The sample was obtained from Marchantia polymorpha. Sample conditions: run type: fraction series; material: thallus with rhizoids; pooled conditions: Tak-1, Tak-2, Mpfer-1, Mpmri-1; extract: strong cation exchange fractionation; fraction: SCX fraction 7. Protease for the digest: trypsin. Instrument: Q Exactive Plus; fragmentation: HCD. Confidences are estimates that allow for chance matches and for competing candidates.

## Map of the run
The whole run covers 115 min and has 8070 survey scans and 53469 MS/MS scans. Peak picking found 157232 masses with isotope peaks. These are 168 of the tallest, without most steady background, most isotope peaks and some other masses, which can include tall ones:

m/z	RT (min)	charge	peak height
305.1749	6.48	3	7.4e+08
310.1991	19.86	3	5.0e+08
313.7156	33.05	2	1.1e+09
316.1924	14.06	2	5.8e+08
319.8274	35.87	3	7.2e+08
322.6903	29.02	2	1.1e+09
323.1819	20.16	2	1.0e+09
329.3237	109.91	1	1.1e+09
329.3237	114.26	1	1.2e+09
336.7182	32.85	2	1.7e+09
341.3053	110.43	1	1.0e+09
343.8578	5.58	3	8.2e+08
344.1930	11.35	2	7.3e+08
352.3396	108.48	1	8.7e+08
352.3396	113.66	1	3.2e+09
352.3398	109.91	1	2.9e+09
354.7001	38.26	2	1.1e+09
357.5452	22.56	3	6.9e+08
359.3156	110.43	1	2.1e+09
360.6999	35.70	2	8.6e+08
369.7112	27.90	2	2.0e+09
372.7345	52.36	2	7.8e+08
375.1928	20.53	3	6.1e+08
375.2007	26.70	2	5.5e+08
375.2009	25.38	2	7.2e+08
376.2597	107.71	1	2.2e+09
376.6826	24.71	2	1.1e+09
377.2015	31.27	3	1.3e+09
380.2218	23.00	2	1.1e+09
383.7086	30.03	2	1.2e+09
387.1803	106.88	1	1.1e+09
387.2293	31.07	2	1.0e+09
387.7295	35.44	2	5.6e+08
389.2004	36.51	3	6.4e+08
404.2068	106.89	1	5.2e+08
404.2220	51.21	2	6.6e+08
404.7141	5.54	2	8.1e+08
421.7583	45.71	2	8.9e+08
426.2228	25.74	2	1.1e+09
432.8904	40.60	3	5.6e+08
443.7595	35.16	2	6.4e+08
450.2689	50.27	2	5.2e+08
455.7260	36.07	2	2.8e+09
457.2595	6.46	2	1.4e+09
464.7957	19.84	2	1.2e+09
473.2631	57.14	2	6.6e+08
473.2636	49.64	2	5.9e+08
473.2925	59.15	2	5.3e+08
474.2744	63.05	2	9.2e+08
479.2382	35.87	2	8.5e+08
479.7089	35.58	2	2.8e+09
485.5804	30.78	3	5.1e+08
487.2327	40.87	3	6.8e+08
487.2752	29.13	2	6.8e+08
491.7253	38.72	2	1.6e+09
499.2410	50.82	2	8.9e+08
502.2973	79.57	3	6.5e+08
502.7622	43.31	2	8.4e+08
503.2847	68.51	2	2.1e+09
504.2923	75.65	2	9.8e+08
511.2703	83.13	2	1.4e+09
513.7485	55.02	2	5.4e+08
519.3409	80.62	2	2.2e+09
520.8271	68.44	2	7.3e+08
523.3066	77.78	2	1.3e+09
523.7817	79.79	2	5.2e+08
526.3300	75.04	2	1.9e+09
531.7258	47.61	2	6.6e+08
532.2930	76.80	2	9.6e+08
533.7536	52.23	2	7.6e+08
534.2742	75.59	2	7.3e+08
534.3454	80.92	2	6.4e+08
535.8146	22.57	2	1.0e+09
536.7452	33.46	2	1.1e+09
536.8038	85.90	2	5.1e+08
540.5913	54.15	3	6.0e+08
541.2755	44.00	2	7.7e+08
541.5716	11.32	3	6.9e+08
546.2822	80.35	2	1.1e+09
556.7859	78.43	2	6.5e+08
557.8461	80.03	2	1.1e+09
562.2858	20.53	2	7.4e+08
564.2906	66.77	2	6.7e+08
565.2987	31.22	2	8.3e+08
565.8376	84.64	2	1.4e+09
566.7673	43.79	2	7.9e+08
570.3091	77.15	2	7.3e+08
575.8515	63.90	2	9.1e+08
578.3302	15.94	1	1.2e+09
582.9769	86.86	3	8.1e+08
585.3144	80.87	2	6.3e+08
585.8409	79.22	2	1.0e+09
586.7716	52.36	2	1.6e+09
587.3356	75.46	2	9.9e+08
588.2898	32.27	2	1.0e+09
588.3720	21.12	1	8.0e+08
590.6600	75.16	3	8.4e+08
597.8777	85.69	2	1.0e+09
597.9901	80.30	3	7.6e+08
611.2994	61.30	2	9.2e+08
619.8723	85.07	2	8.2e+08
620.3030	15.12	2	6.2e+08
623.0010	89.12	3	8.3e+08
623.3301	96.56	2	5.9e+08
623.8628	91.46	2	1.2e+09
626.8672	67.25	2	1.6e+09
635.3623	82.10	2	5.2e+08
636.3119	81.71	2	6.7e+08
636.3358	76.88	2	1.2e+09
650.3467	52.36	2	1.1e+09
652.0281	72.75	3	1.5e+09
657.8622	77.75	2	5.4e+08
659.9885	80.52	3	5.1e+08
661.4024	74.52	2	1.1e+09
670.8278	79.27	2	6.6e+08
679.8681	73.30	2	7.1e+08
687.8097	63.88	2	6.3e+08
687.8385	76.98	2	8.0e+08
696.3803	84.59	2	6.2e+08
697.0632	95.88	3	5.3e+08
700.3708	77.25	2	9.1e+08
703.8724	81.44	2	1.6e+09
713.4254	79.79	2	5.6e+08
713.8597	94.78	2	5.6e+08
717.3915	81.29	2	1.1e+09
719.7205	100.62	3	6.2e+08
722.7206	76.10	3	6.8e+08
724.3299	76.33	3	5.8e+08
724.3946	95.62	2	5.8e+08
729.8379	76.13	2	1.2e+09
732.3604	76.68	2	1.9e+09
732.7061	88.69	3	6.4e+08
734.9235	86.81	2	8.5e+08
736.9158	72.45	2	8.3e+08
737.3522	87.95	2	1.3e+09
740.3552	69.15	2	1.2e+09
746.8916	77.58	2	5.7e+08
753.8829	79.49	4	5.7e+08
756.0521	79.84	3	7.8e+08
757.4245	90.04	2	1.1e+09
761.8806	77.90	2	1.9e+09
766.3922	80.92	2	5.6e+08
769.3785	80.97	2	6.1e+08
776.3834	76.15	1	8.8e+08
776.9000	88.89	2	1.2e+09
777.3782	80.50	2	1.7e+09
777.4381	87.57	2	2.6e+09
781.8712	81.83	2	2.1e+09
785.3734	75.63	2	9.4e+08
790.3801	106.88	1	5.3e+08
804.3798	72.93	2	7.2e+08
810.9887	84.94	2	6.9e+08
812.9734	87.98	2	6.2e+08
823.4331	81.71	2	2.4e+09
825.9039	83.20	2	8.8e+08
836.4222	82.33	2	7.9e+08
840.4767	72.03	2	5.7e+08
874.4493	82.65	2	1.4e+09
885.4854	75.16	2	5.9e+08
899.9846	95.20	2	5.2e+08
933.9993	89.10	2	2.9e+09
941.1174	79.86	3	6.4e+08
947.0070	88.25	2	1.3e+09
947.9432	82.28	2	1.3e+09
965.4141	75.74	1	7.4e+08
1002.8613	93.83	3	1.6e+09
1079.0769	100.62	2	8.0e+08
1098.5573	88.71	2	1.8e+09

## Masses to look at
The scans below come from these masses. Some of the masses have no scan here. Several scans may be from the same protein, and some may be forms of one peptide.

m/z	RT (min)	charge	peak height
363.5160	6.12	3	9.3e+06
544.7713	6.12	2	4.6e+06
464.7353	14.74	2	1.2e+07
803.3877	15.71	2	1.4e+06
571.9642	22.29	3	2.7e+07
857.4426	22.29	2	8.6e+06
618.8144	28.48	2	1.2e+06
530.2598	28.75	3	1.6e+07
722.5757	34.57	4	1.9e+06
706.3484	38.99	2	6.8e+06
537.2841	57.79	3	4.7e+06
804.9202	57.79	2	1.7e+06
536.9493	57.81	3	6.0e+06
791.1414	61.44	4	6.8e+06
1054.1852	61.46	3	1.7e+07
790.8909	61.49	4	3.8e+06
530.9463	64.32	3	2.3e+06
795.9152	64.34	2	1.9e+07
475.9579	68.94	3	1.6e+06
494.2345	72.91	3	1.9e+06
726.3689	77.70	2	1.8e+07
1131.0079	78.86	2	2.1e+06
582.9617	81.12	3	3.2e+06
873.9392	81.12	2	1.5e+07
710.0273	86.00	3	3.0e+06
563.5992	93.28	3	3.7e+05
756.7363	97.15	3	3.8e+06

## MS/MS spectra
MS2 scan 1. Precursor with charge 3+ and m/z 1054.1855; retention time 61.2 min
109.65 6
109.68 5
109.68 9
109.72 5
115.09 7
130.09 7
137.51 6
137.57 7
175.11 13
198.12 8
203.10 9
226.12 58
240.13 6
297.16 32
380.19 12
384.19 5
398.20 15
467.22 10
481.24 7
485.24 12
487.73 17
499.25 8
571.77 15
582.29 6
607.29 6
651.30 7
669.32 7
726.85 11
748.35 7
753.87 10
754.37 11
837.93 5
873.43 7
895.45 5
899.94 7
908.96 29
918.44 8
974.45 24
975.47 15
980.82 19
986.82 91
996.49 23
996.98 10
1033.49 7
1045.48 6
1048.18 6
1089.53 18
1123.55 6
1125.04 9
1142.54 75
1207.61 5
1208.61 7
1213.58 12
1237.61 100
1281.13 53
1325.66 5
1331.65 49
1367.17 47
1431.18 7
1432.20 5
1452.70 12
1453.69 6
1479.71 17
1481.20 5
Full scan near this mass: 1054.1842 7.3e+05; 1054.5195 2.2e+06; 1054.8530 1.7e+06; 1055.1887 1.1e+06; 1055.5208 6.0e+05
Proposed sequence: TTPQATSPQAWRPGQTPAAAPAPEAGQETSR - almost certain, 99%
Protein: Translation initiation factor IF-2, chloroplastic (AXG93_2189s1110, A0A176WQT9)
Peak assignments: {"175.11": "a2", "198.12": "int. PQ-CO", "203.10": "b2", "226.12": "int. PQ", "240.13": "int. PAA", "297.16": "int. PQA", "384.19": "int. SPQA", "398.20": "int. TPQA", "481.24": "b5-H2O", "485.24": "int. PQATS", "487.73": "y9²⁺", "499.25": "b5", "571.77": "y11²⁺", "582.29": "b6-H2O", "607.29": "y12²⁺", "669.32": "b7-H2O", "726.85": "y15²⁺", "748.35": "y7", "918.44": "y19²⁺", "974.45": "y9", "996.49": "y20²⁺", "1045.48": "y10", "1048.18": "precursor-H2O³⁺", "1089.53": "y21²⁺", "1125.04": "y22²⁺", "1142.54": "y11", "1213.58": "y12", "1237.61": "y24²⁺", "1281.13": "y25²⁺", "1325.66": "b12", "1331.65": "y26²⁺", "1367.17": "y27²⁺", "1431.18": "y28²⁺", "1452.70": "y15", "1479.71": "b14"}

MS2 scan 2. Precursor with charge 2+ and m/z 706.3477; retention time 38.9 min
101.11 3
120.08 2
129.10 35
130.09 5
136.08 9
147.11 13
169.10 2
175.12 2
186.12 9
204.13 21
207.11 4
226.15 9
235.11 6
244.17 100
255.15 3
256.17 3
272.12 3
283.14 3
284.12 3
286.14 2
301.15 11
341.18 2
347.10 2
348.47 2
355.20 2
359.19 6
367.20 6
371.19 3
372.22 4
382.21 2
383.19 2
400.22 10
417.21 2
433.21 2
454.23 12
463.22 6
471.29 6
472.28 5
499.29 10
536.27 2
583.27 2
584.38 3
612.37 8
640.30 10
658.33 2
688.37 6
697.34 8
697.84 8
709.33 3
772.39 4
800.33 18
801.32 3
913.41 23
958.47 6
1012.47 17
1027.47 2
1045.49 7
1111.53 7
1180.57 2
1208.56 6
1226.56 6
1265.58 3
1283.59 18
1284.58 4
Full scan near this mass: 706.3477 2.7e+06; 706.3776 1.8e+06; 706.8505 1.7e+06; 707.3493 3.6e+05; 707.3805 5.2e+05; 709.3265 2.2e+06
Proposed sequence: KGDVVLC[Carbamidomethyl]GESYGK - almost certain, 99%
Protein: Translation initiation factor IF-2, chloroplastic (AXG93_2189s1110, A0A176WQT9)
Peak assignments: {"101.11": "a1", "129.10": "y1-H2O", "130.09": "y1-NH3", "136.08": "imm Y", "147.11": "y1", "169.10": "b2-NH3", "186.12": "b2", "204.13": "y2", "272.12": "int. GDV", "283.14": "b3-H2O", "284.12": "b3-NH3", "301.15": "b3", "347.10": "int. C[Carbamidomethyl]GE", "367.20": "y3", "371.19": "int. GDVV", "372.22": "a4", "382.21": "b4-H2O", "383.19": "b4-NH3", "400.22": "b4", "454.23": "y4", "471.29": "a5", "499.29": "b5", "583.27": "y5", "584.38": "a6", "612.37": "b6", "640.30": "y6", "697.34": "precursor-H2O²⁺", "697.84": "precursor-NH3²⁺", "772.39": "b7", "800.33": "y7", "913.41": "y8", "958.47": "b9", "1012.47": "y9", "1027.47": "b10-H2O", "1045.49": "b10", "1111.53": "y10", "1180.57": "a11", "1208.56": "b11", "1226.56": "y11", "1265.58": "b12", "1283.59": "y12"}

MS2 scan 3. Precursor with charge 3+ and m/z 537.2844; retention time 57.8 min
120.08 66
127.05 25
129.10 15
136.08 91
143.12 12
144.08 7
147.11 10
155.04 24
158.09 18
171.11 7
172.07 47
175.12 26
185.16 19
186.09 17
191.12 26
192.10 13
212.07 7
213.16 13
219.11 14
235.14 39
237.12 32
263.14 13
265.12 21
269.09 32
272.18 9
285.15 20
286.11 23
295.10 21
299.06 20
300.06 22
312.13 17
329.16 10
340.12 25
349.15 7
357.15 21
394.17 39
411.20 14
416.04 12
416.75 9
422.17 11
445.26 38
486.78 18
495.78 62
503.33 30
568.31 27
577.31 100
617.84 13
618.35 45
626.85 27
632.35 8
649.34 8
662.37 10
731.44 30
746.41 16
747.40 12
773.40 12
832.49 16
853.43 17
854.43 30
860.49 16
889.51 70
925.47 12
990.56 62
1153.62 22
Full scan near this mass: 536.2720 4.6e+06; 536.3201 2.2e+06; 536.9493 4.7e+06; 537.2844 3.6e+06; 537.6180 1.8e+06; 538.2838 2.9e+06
Proposed sequence: GNNAVYTGTLDSLKR picked at isotope +1 - almost certain, 99%
Protein: Translation initiation factor IF-2, chloroplastic (AXG93_2189s1110, A0A176WQT9)
Peak assignments: {"136.08": "imm Y", "143.12": "int. AV-CO", "144.08": "a2", "155.04": "b2-NH3", "158.09": "y1-NH3", "171.11": "int. AV", "172.07": "b2", "175.12": "y1", "186.09": "int. NA", "235.14": "int. VY-CO", "237.12": "int. YT-CO", "263.14": "int. VY", "265.12": "int. YT", "269.09": "b3-NH3", "285.15": "int. NAV", "286.11": "b3", "329.16": "a4", "340.12": "b4-NH3", "357.15": "b4", "416.75": "y7²⁺", "445.26": "y8²⁺", "486.78": "y9-H2O²⁺", "495.78": "y9²⁺", "503.33": "y4", "568.31": "y10-H2O²⁺", "577.31": "y10²⁺", "617.84": "y11-H2O²⁺", "618.35": "y5", "626.85": "y11²⁺", "662.37": "y12²⁺", "731.44": "y6", "832.49": "y7", "889.51": "y8", "990.56": "y9", "1153.62": "y10"}

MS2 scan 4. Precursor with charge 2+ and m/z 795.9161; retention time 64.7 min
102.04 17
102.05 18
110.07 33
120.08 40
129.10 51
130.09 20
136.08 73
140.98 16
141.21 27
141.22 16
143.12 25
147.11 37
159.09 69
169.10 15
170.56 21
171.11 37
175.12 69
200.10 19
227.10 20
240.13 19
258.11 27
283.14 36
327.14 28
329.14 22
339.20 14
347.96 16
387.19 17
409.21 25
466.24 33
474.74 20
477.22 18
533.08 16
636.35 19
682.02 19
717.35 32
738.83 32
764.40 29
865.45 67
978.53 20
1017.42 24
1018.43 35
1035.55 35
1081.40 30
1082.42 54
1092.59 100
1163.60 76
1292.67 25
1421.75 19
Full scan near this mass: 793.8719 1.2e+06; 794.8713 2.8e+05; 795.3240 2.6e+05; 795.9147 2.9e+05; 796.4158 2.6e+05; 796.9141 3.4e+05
Proposed sequence: VAAGEAGGITQGIGAYR - almost certain, 99%
Protein: Translation initiation factor IF-2, chloroplastic (AXG93_2189s1110, A0A176WQT9)
Peak assignments: {"102.05": "imm E", "136.08": "imm Y", "143.12": "a2", "171.11": "b2", "175.12": "y1", "200.10": "int. AAG", "258.11": "int. AGE", "329.14": "int. AAGE", "409.21": "y3", "466.24": "y4", "636.35": "y6", "764.40": "y7", "865.45": "y8", "978.53": "y9", "1035.55": "y10", "1092.59": "y11", "1163.60": "y12", "1292.67": "y13"}

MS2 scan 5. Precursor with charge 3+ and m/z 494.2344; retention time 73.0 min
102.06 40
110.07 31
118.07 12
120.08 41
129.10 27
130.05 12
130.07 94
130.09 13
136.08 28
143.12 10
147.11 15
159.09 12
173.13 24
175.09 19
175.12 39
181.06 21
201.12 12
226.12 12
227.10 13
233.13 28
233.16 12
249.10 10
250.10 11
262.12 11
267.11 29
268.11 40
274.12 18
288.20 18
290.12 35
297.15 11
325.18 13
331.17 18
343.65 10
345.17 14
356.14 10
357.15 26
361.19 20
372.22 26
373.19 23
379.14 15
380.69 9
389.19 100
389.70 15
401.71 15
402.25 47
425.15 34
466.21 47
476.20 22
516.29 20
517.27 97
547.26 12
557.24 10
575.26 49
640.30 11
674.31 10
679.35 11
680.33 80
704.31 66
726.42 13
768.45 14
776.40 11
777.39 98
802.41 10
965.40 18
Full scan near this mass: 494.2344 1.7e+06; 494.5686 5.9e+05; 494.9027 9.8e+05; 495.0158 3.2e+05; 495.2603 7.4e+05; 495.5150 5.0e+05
Proposed sequence: no reliable match

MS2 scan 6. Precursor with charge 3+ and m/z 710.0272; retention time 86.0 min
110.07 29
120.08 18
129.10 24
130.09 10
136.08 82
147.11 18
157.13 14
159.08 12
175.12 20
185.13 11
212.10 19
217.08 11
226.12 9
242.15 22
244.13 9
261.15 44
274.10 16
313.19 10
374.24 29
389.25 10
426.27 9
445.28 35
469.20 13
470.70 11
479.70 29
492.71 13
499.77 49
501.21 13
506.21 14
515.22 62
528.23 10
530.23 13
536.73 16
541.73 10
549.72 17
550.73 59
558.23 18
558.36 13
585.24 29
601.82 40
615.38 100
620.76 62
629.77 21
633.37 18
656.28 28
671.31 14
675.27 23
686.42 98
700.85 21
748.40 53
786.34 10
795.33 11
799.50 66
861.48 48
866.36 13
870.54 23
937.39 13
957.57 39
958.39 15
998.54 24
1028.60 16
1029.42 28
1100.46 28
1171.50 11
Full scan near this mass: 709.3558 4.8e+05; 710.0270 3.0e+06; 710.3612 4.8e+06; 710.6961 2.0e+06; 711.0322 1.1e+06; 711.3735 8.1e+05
Proposed sequence: YGDTHTPADAAASALAGLALNK - almost certain, 99%
Protein: C2 domain-containing protein (AXG93_1335s1150, A0A176W7C3)
Peak assignments: {"110.07": "imm H", "129.10": "y1-H2O", "130.09": "y1-NH3", "136.08": "imm Y", "147.11": "y1", "157.13": "int. AL-CO", "159.08": "int. AS", "185.13": "int. AL", "217.08": "int. DT", "242.15": "int. LAG", "244.13": "y2-NH3", "261.15": "y2", "274.10": "int. GDT", "313.19": "int. ALAG", "374.24": "y3", "445.28": "y4", "470.70": "b9-H2O²⁺", "479.70": "b9²⁺", "506.21": "b10-H2O²⁺", "515.22": "b10²⁺", "541.73": "b11-H2O²⁺", "550.73": "b11²⁺", "558.36": "y5", "615.38": "y6", "620.76": "b13-H2O²⁺", "629.77": "b13²⁺", "656.28": "b14-H2O²⁺", "675.27": "b6", "686.42": "y7", "799.50": "y8", "870.54": "y9", "957.57": "y10", "958.39": "b9", "1028.60": "y11", "1029.42": "b10", "1100.46": "b11", "1171.50": "b12"}

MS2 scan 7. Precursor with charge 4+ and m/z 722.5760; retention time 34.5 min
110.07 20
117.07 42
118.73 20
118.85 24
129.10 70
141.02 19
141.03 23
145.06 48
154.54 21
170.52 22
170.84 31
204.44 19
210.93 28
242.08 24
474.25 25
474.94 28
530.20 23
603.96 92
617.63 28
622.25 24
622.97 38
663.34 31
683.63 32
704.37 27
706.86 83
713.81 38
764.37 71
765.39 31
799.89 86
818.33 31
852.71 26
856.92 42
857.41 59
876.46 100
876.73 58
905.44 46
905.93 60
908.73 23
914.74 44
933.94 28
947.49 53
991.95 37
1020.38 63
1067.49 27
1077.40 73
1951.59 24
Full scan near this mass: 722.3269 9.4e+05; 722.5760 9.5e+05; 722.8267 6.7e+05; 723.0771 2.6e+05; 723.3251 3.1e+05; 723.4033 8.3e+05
Proposed sequence: GSDADRDTSDGPNADSSYKAPYRPSEK picked at isotope +1 - highly likely, 90%
Protein: Translation initiation factor IF-2, chloroplastic (AXG93_2189s1110, A0A176WQT9)
Peak assignments: {"117.07": "a2", "129.10": "y1-H2O", "145.06": "b2", "242.08": "b3-H2O", "474.25": "y8²⁺", "530.20": "b11-H2O²⁺", "603.96": "y16³⁺", "622.97": "y17³⁺", "663.34": "y11²⁺", "706.86": "y12²⁺", "764.37": "y13²⁺", "799.89": "y14²⁺", "818.33": "b8", "852.71": "y23³⁺", "856.92": "y15²⁺", "857.41": "y15²⁺ isotope", "876.46": "y7", "905.44": "y16²⁺", "914.74": "y25³⁺", "933.94": "y17²⁺", "947.49": "y8", "1020.38": "b10", "1077.40": "b11"}

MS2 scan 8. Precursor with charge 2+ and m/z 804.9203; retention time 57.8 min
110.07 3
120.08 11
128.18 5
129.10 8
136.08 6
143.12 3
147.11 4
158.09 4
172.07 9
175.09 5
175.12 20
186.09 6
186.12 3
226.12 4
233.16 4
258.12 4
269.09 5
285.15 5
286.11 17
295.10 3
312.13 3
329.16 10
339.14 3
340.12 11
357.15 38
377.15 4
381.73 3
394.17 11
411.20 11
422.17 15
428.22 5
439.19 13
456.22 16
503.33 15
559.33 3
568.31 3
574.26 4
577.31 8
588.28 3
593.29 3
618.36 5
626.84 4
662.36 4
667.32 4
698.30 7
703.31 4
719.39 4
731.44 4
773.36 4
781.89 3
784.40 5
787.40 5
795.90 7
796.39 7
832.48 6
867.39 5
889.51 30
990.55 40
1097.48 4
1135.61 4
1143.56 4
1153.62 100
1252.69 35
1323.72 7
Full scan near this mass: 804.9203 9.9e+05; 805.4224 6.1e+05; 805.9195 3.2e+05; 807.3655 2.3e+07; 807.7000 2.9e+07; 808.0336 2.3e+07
Proposed sequence: GNNAVYTGTLDSLKR - almost certain, 99%
Protein: Translation initiation factor IF-2, chloroplastic (AXG93_2189s1110, A0A176WQT9)
Peak assignments: {"136.08": "imm Y", "158.09": "y1-NH3", "172.07": "b2", "175.12": "y1", "186.09": "int. NA", "258.12": "a3", "269.09": "b3-NH3", "285.15": "int. NAV", "286.11": "b3", "329.16": "a4", "339.14": "b4-H2O", "340.12": "b4-NH3", "357.15": "b4", "428.22": "a5", "439.19": "b5-NH3", "456.22": "b5", "503.33": "y4", "568.31": "y10-H2O²⁺", "577.31": "y10²⁺", "618.36": "y5", "626.84": "y11²⁺", "662.36": "y12²⁺", "719.39": "y13²⁺", "731.44": "y6", "832.48": "y7", "889.51": "y8", "990.55": "y9", "1135.61": "y10-H2O", "1153.62": "y10", "1252.69": "y11", "1323.72": "y12"}

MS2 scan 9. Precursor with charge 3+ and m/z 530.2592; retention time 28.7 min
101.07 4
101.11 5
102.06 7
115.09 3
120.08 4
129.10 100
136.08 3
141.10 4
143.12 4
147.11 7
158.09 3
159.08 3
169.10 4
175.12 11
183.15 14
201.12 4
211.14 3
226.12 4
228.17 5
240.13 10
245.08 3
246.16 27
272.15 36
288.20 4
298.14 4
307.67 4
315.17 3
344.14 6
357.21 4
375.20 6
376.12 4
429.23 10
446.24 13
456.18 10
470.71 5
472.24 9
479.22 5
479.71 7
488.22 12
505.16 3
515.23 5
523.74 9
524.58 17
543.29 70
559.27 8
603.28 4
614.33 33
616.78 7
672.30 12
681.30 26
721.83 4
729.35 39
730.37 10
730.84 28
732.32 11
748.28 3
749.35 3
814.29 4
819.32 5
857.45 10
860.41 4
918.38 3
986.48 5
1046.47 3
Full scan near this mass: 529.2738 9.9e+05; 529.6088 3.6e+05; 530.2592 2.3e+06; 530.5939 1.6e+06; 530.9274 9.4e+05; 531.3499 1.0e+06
Proposed sequence: KVEDMEKDAPAEAR - almost certain, 99%
Protein: Translation initiation factor IF-2, chloroplastic (AXG93_2189s1110, A0A176WQT9)
Peak assignments: {"101.11": "a1", "102.06": "imm E", "141.10": "int. AP-CO", "158.09": "y1-NH3", "169.10": "int. AP", "175.12": "y1", "211.14": "b2-NH3", "228.17": "b2", "240.13": "int. APA", "245.08": "int. ED", "246.16": "y2", "272.15": "y5²⁺", "298.14": "int. PAE", "307.67": "y6²⁺", "315.17": "int. KDA", "344.14": "int. VED", "357.21": "b3", "375.20": "y3", "376.12": "int. EDM", "429.23": "y8²⁺", "446.24": "y4", "472.24": "b4", "479.22": "b8-H2O²⁺", "479.71": "b8-NH3²⁺", "488.22": "b8²⁺", "505.16": "int. EDME", "515.23": "b9-NH3²⁺", "523.74": "b9²⁺", "524.58": "precursor-NH3³⁺", "543.29": "y5", "559.27": "y10²⁺", "603.28": "b5", "614.33": "y6", "616.78": "y11²⁺", "681.30": "y12²⁺", "721.83": "y13-H2O²⁺", "729.35": "y7", "730.84": "y13²⁺", "732.32": "b6", "857.45": "y8", "860.41": "b7", "986.48": "y9", "1046.47": "b9"}

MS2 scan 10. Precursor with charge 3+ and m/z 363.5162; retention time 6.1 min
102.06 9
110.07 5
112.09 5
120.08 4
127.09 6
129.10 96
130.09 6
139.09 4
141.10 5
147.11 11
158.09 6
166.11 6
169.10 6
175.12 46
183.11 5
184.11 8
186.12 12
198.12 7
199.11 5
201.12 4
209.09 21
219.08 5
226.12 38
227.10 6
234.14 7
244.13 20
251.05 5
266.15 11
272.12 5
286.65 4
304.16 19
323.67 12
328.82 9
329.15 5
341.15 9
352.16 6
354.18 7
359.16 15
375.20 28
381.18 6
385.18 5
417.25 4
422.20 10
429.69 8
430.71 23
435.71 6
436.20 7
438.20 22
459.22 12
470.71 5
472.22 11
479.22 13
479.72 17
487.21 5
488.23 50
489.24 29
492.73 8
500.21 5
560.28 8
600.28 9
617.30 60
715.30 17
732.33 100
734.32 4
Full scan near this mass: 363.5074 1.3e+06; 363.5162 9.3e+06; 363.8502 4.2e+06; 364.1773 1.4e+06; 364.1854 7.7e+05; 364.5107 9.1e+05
Proposed sequence: IDKDGANAER - almost certain, 99%
Protein: Translation initiation factor IF-2, chloroplastic (AXG93_2189s1110, A0A176WQT9)
Peak assignments: {"102.06": "imm E", "112.09": "imm R-NH3", "158.09": "y1-NH3", "175.12": "y1", "201.12": "a2", "244.13": "int. DK", "304.16": "y2", "359.16": "int. DKD", "375.20": "y3", "422.20": "y8-NH3²⁺", "430.71": "y8²⁺", "472.22": "y4-NH3", "479.22": "y9-H2O²⁺", "479.72": "y9-NH3²⁺", "488.23": "y9²⁺", "489.24": "y4", "560.28": "y5", "600.28": "y6-NH3", "617.30": "y6", "715.30": "y7-NH3", "732.33": "y7"}

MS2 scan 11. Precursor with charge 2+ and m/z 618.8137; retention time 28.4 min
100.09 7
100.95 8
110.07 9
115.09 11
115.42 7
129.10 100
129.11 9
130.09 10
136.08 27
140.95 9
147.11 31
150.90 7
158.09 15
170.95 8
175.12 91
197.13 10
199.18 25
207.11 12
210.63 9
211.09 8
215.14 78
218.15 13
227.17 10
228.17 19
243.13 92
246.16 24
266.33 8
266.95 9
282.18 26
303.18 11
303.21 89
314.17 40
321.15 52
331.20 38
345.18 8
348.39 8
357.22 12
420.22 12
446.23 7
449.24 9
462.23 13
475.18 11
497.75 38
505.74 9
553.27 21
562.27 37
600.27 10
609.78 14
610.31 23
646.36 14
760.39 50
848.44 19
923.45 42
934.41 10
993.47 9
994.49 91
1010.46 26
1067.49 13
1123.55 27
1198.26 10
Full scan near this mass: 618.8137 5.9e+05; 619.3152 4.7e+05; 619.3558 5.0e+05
Proposed sequence: IEAYNEVDKR - almost certain, 99%
Protein: Translation initiation factor IF-2, chloroplastic (AXG93_2189s1110, A0A176WQT9)
Peak assignments: {"136.08": "imm Y", "158.09": "y1-NH3", "175.12": "y1", "215.14": "a2", "243.13": "b2", "303.21": "y2", "314.17": "b3", "462.23": "y7²⁺", "497.75": "y8²⁺", "553.27": "y9-H2O²⁺", "562.27": "y9²⁺", "610.31": "precursor-NH3²⁺", "646.36": "y5", "760.39": "y6", "923.45": "y7", "934.41": "b8", "994.49": "y8"}

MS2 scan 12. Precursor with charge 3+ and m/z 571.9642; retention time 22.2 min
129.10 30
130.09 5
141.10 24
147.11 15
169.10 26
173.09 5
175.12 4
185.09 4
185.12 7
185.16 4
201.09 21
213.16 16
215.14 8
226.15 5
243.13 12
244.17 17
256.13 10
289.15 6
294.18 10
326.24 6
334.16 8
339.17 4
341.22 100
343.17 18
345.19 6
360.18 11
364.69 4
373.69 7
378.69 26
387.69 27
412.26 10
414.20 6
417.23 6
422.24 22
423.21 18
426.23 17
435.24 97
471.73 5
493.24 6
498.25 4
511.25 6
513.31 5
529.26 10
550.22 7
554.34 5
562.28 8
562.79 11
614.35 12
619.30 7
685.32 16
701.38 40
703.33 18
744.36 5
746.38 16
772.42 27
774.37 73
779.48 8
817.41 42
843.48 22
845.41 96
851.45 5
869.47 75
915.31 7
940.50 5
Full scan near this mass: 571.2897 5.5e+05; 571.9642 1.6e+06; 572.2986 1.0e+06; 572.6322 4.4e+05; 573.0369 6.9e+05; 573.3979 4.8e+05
Proposed sequence: TSRPSSSAAPASTTAPPK - almost certain, 99%
Protein: Translation initiation factor IF-2, chloroplastic (AXG93_2189s1110, A0A176WQT9)
Peak assignments: {"129.10": "y1-H2O", "130.09": "y1-NH3", "141.10": "int. AP-CO", "147.11": "y1", "169.10": "int. AP", "173.09": "int. TA", "185.09": "int. PS", "226.15": "y2-H2O", "244.17": "y2", "256.13": "int. PAS", "341.22": "y3", "343.17": "b7-H2O²⁺", "345.19": "b3", "378.69": "b8-H2O²⁺", "387.69": "b8²⁺", "412.26": "y4", "414.20": "b9-H2O²⁺", "423.21": "b9²⁺", "426.23": "y9-H2O²⁺", "435.24": "y9²⁺", "471.73": "b10²⁺", "529.26": "int. PASTTA", "614.35": "y6", "685.32": "b7-H2O", "701.38": "y7", "703.33": "b7", "746.38": "a8", "772.42": "y8", "774.37": "b8", "817.41": "a9", "845.41": "b9", "869.47": "y9", "940.50": "y10"}

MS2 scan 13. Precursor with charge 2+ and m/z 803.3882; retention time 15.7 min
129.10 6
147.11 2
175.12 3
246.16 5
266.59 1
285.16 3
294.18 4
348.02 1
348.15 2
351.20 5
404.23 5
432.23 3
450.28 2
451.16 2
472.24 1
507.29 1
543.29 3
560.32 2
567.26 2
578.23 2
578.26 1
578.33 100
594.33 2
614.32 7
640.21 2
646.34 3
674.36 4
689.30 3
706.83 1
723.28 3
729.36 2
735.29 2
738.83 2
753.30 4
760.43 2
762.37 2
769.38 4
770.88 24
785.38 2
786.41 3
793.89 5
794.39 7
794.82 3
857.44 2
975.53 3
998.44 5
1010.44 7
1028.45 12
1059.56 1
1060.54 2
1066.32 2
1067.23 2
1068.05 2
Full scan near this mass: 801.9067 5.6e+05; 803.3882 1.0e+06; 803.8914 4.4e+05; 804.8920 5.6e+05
Proposed sequence: KVEDM[Oxidation]EKDAPAEAR picked at isotope +1 - highly likely, 90%
Protein: Translation initiation factor IF-2, chloroplastic (AXG93_2189s1110, A0A176WQT9)
Peak assignments: {"175.12": "y1", "246.16": "y2", "472.24": "b4", "543.29": "y5", "567.26": "y10²⁺", "614.32": "y6", "689.30": "y12²⁺", "706.83": "b13-H2O²⁺", "729.36": "y7", "738.83": "y13²⁺", "770.88": "precursor-CH4SO²⁺", "793.89": "precursor-H2O²⁺", "794.39": "precursor-H2O²⁺ isotope", "857.44": "y8"}

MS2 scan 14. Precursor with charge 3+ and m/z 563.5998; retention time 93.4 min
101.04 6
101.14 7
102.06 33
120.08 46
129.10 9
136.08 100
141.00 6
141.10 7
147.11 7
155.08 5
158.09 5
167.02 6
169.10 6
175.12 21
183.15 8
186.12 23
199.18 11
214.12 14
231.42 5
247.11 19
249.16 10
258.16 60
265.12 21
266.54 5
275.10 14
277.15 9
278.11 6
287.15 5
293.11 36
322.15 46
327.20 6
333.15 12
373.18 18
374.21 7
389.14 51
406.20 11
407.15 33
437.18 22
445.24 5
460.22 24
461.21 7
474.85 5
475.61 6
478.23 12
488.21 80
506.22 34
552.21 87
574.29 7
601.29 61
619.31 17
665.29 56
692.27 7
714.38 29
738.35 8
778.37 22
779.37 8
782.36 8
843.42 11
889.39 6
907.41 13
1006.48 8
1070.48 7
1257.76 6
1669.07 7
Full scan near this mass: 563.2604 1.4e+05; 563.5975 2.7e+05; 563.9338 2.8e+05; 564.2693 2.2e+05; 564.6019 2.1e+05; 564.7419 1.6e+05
Proposed sequence: EYNVIYELLDDM[Oxidation]R - almost certain, 99%
Protein: Translation initiation factor IF-2, chloroplastic (AXG93_2189s1110, A0A176WQT9)
Peak assignments: {"102.06": "a1", "136.08": "imm Y", "158.09": "y1-NH3", "175.12": "y1", "186.12": "int. NV-CO", "214.12": "int. NV", "249.16": "int. IY-CO", "258.16": "y2-CH4SO", "265.12": "a2", "275.10": "b2-H2O", "277.15": "int. IY", "278.11": "int. YN", "293.11": "b2", "322.15": "y2", "327.20": "int. NVI", "333.15": "y5²⁺", "373.18": "y3-CH4SO", "389.14": "b3-H2O", "406.20": "int. IYE", "407.15": "b3", "437.18": "y3", "478.23": "a4", "488.21": "b4-H2O", "506.22": "b4", "552.21": "y4", "601.29": "b5-H2O", "619.31": "b5", "665.29": "y5", "778.37": "y6", "782.36": "b6", "843.42": "y7-CH4SO", "907.41": "y7", "1006.48": "b8-H2O", "1070.48": "y8"}

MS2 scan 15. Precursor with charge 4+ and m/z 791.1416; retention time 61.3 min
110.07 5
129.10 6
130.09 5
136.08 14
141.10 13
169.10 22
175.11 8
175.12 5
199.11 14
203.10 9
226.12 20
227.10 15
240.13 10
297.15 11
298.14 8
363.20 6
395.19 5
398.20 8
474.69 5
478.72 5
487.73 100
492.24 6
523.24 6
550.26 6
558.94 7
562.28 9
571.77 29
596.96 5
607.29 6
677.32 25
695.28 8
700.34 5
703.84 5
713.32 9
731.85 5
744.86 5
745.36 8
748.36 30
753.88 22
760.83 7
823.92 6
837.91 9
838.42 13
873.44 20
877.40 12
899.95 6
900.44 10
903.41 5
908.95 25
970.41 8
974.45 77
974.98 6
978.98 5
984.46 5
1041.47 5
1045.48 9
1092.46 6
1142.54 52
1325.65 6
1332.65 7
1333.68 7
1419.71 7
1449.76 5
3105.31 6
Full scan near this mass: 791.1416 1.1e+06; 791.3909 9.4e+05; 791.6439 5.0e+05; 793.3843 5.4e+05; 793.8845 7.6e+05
Proposed sequence: TTPQATSPQAWRPGQTPAAAPAPEAGQETSR picked at isotope +1 - highly likely, 85%
Protein: Translation initiation factor IF-2, chloroplastic (AXG93_2189s1110, A0A176WQT9)
Peak assignments: {"141.10": "int. PA-CO", "169.10": "int. PA", "175.11": "a2", "175.12": "y1", "199.11": "int. TP", "203.10": "b2", "226.12": "int. PQ", "227.10": "int. PE", "240.13": "int. PAA", "297.15": "int. PQA", "298.14": "int. APE", "363.20": "y3", "395.19": "int. PAPE", "398.20": "int. TPQA", "478.72": "y9-H2O²⁺", "487.73": "y9²⁺", "492.24": "y4", "523.24": "y10²⁺", "571.77": "y11²⁺", "607.29": "y12²⁺", "677.32": "y6", "731.85": "b14-NH3²⁺", "748.36": "y7", "877.40": "y8", "974.45": "y9", "1045.48": "y10", "1142.54": "y11", "1325.65": "b12"}

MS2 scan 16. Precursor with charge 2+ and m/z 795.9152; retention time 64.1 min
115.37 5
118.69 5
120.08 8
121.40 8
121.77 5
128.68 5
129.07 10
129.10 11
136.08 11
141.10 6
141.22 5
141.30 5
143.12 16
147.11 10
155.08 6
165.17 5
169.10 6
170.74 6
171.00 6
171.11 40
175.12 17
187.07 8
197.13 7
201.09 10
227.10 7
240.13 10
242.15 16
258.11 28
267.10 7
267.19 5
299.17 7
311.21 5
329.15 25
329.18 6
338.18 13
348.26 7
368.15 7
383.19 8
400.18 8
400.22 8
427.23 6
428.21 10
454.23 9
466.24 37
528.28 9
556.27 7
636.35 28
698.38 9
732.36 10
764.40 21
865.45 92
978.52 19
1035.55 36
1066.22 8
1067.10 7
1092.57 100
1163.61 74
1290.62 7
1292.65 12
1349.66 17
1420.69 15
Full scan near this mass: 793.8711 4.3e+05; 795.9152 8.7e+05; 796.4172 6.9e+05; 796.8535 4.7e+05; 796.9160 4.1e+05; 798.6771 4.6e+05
Same precursor as scan 4. The peaks in common include that scan's y6, y7, y8, y9, y10, y11, y12 and y13.
Proposed sequence: VAAGEAGGITQGIGAYR - almost certain, 99%
Protein: Translation initiation factor IF-2, chloroplastic (AXG93_2189s1110, A0A176WQT9)
Peak assignments: {"129.07": "int. AG", "136.08": "imm Y", "143.12": "a2", "171.11": "b2", "175.12": "y1", "187.07": "int. GE", "201.09": "int. EA", "242.15": "b3", "258.11": "int. AGE", "299.17": "b4", "329.15": "int. AAGE", "329.18": "int. GGIT", "338.18": "y2", "428.21": "b5", "466.24": "y4", "528.28": "a7", "556.27": "b7", "636.35": "y6", "764.40": "y7", "865.45": "y8", "978.52": "y9", "1035.55": "y10", "1092.57": "y11", "1163.61": "y12", "1292.65": "y13", "1349.66": "y14", "1420.69": "y15"}

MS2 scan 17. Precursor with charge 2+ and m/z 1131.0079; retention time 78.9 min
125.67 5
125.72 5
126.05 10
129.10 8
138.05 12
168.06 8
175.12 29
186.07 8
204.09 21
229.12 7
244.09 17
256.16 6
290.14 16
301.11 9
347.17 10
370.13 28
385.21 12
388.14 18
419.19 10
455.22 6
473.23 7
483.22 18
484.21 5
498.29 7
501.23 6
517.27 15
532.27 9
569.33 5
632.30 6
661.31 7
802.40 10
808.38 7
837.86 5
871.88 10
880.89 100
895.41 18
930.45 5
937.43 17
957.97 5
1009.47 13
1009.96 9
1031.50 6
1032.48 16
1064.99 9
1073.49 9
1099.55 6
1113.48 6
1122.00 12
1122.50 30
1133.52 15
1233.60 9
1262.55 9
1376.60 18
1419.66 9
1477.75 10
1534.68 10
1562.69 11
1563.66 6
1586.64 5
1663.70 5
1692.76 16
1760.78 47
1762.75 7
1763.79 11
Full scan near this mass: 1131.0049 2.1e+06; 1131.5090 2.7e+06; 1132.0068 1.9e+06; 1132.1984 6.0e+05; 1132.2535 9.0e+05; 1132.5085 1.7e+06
Proposed sequence: DQGSLPTWNETHSFEIEDR - almost certain, 99%
Protein: C2 domain-containing protein (AXG93_1335s1150, A0A176W7C3)
Peak assignments: {"175.12": "y1", "244.09": "b2", "290.14": "y2", "301.11": "b3", "370.13": "b4-H2O", "388.14": "b4", "419.19": "y3", "473.23": "a5", "483.22": "b5-H2O", "484.21": "b5-NH3", "501.23": "b5", "532.27": "y4", "661.31": "y5", "808.38": "y6", "871.88": "y14-H2O²⁺", "880.89": "y14²⁺", "895.41": "y7", "937.43": "y15²⁺", "1009.47": "y17²⁺", "1032.48": "y8", "1064.99": "y18-NH3²⁺", "1073.49": "y18²⁺", "1122.00": "precursor-H2O²⁺", "1122.50": "precursor-NH3²⁺", "1133.52": "y9", "1262.55": "y10", "1376.60": "y11", "1562.69": "y12", "1760.78": "y14"}

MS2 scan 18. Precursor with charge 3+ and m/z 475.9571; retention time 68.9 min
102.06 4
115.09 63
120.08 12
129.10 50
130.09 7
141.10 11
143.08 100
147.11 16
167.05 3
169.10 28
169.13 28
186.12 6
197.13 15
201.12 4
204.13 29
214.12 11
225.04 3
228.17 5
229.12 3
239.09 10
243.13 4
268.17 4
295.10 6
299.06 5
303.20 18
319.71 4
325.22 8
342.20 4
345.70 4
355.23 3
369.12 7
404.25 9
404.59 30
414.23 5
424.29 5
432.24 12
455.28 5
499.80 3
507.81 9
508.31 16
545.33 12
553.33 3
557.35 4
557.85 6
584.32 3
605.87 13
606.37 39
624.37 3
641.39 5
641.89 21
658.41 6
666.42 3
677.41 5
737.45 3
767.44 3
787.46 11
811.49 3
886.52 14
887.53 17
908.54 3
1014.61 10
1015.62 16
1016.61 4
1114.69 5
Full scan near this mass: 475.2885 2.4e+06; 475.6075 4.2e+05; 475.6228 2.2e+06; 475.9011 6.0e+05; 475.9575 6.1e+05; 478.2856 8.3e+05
Proposed sequence: AAAPVKVEILEVGK picked at isotope +2 - almost certain, 99%
Protein: Translation initiation factor IF-2, chloroplastic (AXG93_2189s1110, A0A176WQT9)
Peak assignments: {"102.06": "imm E", "115.09": "a2", "129.10": "y1-H2O", "130.09": "y1-NH3", "141.10": "int. AP-CO", "143.08": "b2", "147.11": "y1", "169.10": "int. AP", "169.13": "int. PV-CO", "186.12": "a3", "197.13": "int. PV", "201.12": "int. VE-CO", "204.13": "y2", "214.12": "b3", "228.17": "int. VK", "229.12": "int. VE", "243.13": "int. EI", "268.17": "int. APV", "303.20": "y3", "325.22": "int. PVK", "342.20": "int. VEI", "404.25": "y11³⁺", "404.59": "y11³⁺ isotope", "414.23": "y4-H2O", "424.29": "int. PVKV", "432.24": "y4", "507.81": "y9²⁺", "508.31": "y9²⁺ isotope", "545.33": "y5", "553.33": "int. PVKVE", "557.35": "y10²⁺", "557.85": "y10²⁺ isotope", "605.87": "y11²⁺", "606.37": "y11²⁺ isotope", "641.39": "y12²⁺", "641.89": "y12²⁺ isotope", "658.41": "y6", "666.42": "int. PVKVEI", "787.46": "y7", "886.52": "y8", "887.53": "y8 isotope", "1014.61": "y9", "1015.62": "y9 isotope"}

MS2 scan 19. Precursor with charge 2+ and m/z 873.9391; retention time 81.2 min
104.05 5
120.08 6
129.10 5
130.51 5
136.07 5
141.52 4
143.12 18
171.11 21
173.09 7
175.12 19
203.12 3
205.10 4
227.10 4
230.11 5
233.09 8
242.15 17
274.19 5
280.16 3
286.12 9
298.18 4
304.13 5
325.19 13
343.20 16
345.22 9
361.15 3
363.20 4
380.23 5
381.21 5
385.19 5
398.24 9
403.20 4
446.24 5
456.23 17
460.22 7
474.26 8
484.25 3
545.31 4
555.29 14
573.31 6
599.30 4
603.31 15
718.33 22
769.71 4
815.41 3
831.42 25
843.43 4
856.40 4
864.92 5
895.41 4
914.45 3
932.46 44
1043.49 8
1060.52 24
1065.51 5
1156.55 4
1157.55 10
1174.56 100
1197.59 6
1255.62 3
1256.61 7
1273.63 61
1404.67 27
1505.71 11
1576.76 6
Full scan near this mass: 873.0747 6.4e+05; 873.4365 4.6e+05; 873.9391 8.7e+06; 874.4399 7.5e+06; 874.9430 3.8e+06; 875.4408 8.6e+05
Proposed sequence: GIATMVNQTLDEEAVR - almost certain, 99%
Protein: Translation initiation factor IF-2, chloroplastic (AXG93_2189s1110, A0A176WQT9)
Peak assignments: {"104.05": "imm M", "143.12": "a2", "171.11": "b2", "173.09": "int. AT", "175.12": "y1", "205.10": "int. TM-CO", "230.11": "int. QT", "233.09": "int. TM", "242.15": "b3", "274.19": "y2", "286.12": "int. ATM-H2O", "304.13": "int. ATM", "325.19": "b4-H2O", "343.20": "b4", "345.22": "y3", "403.20": "int. ATMV", "456.23": "b5-H2O", "545.31": "a6", "555.29": "b6-H2O", "573.31": "b6", "603.31": "y5", "718.33": "y6", "815.41": "b8", "831.42": "y7", "864.92": "precursor-H2O²⁺", "914.45": "y8-H2O", "932.46": "y8", "1043.49": "y9-NH3", "1060.52": "y9", "1156.55": "y10-H2O", "1157.55": "y10-NH3", "1174.56": "y10", "1404.67": "y12", "1505.71": "y13", "1576.76": "y14"}

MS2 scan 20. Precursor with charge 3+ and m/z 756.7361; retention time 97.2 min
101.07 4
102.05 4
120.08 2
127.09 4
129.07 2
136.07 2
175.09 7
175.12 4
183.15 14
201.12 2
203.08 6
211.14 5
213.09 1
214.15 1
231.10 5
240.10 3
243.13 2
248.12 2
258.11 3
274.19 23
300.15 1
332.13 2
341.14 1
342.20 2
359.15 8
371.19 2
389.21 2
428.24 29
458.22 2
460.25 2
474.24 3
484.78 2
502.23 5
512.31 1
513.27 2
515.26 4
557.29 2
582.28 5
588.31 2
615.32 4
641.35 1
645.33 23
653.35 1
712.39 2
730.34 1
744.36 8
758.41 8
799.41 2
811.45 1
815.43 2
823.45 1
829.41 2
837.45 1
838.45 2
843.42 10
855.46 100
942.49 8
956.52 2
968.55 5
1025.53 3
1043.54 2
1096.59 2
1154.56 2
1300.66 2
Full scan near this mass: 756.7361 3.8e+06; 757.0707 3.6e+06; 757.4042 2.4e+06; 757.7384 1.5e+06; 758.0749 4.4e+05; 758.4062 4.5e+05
Proposed sequence: AMEGLLEVVTEQIPIGQADVR - almost certain, 99%
Protein: Translation initiation factor IF-2, chloroplastic (AXG93_2189s1110, A0A176WQT9)
Peak assignments: {"101.07": "imm Q", "102.05": "imm E", "175.09": "a2", "175.12": "y1", "183.15": "int. IP-CO", "201.12": "int. VT", "203.08": "b2", "211.14": "int. IP", "213.09": "int. TE-H2O", "231.10": "int. TE", "240.10": "int. EQ-H2O", "243.13": "int. LE", "258.11": "int. EQ", "274.19": "y2", "300.15": "int. EGL", "332.13": "b3", "341.14": "int. TEQ-H2O", "342.20": "int. LEV", "359.15": "int. TEQ", "371.19": "int. EQI", "389.21": "y3", "428.24": "y8²⁺", "458.22": "int. VTEQ", "460.25": "y4", "474.24": "a5", "484.78": "y9²⁺", "502.23": "b5", "582.28": "int. PIGQAD", "588.31": "y5", "615.32": "b6", "645.33": "y6", "744.36": "b7", "758.41": "y7", "815.43": "a8", "837.45": "y8-H2O", "838.45": "y8-NH3", "843.42": "b8", "855.46": "y8", "942.49": "b9", "968.55": "y9", "1025.53": "b10-H2O", "1043.54": "b10", "1096.59": "y10", "1154.56": "b11-H2O"}

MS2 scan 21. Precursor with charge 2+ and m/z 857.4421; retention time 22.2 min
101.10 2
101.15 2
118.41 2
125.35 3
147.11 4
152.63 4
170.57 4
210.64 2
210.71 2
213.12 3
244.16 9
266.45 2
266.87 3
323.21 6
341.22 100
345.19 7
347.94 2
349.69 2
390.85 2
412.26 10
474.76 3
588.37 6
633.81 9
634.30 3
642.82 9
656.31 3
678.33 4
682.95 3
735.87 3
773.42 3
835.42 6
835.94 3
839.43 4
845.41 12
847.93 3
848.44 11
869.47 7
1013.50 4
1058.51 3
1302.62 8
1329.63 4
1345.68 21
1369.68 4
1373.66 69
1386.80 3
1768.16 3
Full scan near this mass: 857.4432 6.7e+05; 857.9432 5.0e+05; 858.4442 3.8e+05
The same neutral mass as scan 12, in a different charge state and at about the same time. Recurring here: scan 12's b3, b9, y1, y2, y3, y4 and y9.
Proposed sequence: TSRPSSSAAPASTTAPPK - highly likely, 90%
Protein: Translation initiation factor IF-2, chloroplastic (AXG93_2189s1110, A0A176WQT9)
Peak assignments: {"147.11": "y1", "244.16": "y2", "323.21": "y3-H2O", "341.22": "y3", "345.19": "b3", "412.26": "y4", "642.82": "b14-H2O²⁺", "678.33": "b15-H2O²⁺", "735.87": "b16²⁺", "845.41": "b9", "848.44": "precursor-H2O²⁺", "869.47": "y9", "1013.50": "b11", "1302.62": "b14", "1345.68": "a15", "1369.68": "y15", "1373.66": "b15"}

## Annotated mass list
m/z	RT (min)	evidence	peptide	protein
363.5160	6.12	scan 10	IDKDGANAER	Translation initiation factor IF-2, chloroplastic (A0A176WQT9)
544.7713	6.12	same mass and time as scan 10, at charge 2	IDKDGANAER	Translation initiation factor IF-2, chloroplastic (A0A176WQT9)
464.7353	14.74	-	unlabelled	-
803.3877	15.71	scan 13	KVEDM[Oxidation]EKDAPAEAR picked at isotope +1	Translation initiation factor IF-2, chloroplastic (A0A176WQT9)
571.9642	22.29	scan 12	TSRPSSSAAPASTTAPPK	Translation initiation factor IF-2, chloroplastic (A0A176WQT9)
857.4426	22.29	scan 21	TSRPSSSAAPASTTAPPK	Translation initiation factor IF-2, chloroplastic (A0A176WQT9)
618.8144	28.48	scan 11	IEAYNEVDKR	Translation initiation factor IF-2, chloroplastic (A0A176WQT9)
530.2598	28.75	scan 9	KVEDMEKDAPAEAR	Translation initiation factor IF-2, chloroplastic (A0A176WQT9)
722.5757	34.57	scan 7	GSDADRDTSDGPNADSSYKAPYRPSEK picked at isotope +1	Translation initiation factor IF-2, chloroplastic (A0A176WQT9)
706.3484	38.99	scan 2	KGDVVLC[Carbamidomethyl]GESYGK	Translation initiation factor IF-2, chloroplastic (A0A176WQT9)
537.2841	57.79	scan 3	GNNAVYTGTLDSLKR picked at isotope +1	Translation initiation factor IF-2, chloroplastic (A0A176WQT9)
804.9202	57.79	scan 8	GNNAVYTGTLDSLKR	Translation initiation factor IF-2, chloroplastic (A0A176WQT9)
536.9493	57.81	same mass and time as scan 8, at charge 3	GNNAVYTGTLDSLKR	Translation initiation factor IF-2, chloroplastic (A0A176WQT9)
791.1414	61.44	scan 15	TTPQATSPQAWRPGQTPAAAPAPEAGQETSR picked at isotope +1	Translation initiation factor IF-2, chloroplastic (A0A176WQT9)
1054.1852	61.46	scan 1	TTPQATSPQAWRPGQTPAAAPAPEAGQETSR	Translation initiation factor IF-2, chloroplastic (A0A176WQT9)
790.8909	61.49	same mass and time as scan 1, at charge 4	TTPQATSPQAWRPGQTPAAAPAPEAGQETSR	Translation initiation factor IF-2, chloroplastic (A0A176WQT9)
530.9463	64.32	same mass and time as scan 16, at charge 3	VAAGEAGGITQGIGAYR	Translation initiation factor IF-2, chloroplastic (A0A176WQT9)
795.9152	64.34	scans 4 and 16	VAAGEAGGITQGIGAYR	Translation initiation factor IF-2, chloroplastic (A0A176WQT9)
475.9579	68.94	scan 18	AAAPVKVEILEVGK picked at isotope +2	Translation initiation factor IF-2, chloroplastic (A0A176WQT9)
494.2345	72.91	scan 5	unlabelled	-
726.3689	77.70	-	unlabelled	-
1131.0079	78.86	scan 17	DQGSLPTWNETHSFEIEDR	C2 domain-containing protein (A0A176W7C3)
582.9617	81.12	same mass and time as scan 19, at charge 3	GIATMVNQTLDEEAVR	Translation initiation factor IF-2, chloroplastic (A0A176WQT9)
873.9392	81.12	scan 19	GIATMVNQTLDEEAVR	Translation initiation factor IF-2, chloroplastic (A0A176WQT9)
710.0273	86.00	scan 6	YGDTHTPADAAASALAGLALNK	C2 domain-containing protein (A0A176W7C3)
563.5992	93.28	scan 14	EYNVIYELLDDM[Oxidation]R	Translation initiation factor IF-2, chloroplastic (A0A176WQT9)
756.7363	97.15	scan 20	AMEGLLEVVTEQIPIGQADVR	Translation initiation factor IF-2, chloroplastic (A0A176WQT9)

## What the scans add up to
- Scans 1, 2, 3, 4, 7, 8, 9, 10, 11, 12, 13, 14, 15, 16, 18, 19, 20 and 21: 13 peptides of Translation initiation factor IF-2, chloroplastic (AXG93_2189s1110, A0A176WQT9). These scans cover residues 209-235, 251-264, 280-310, 368-385, 459-472, 499-514, 580-596, 668-677, 761-773, 943-955, 957-977, 1008-1022 and 1052-1061 of its 1081 residues.
- Scans 6 and 17: 2 peptides of C2 domain-containing protein (AXG93_1335s1150, A0A176W7C3). These scans cover residues 50-68 and 184-205 of its 703 residues.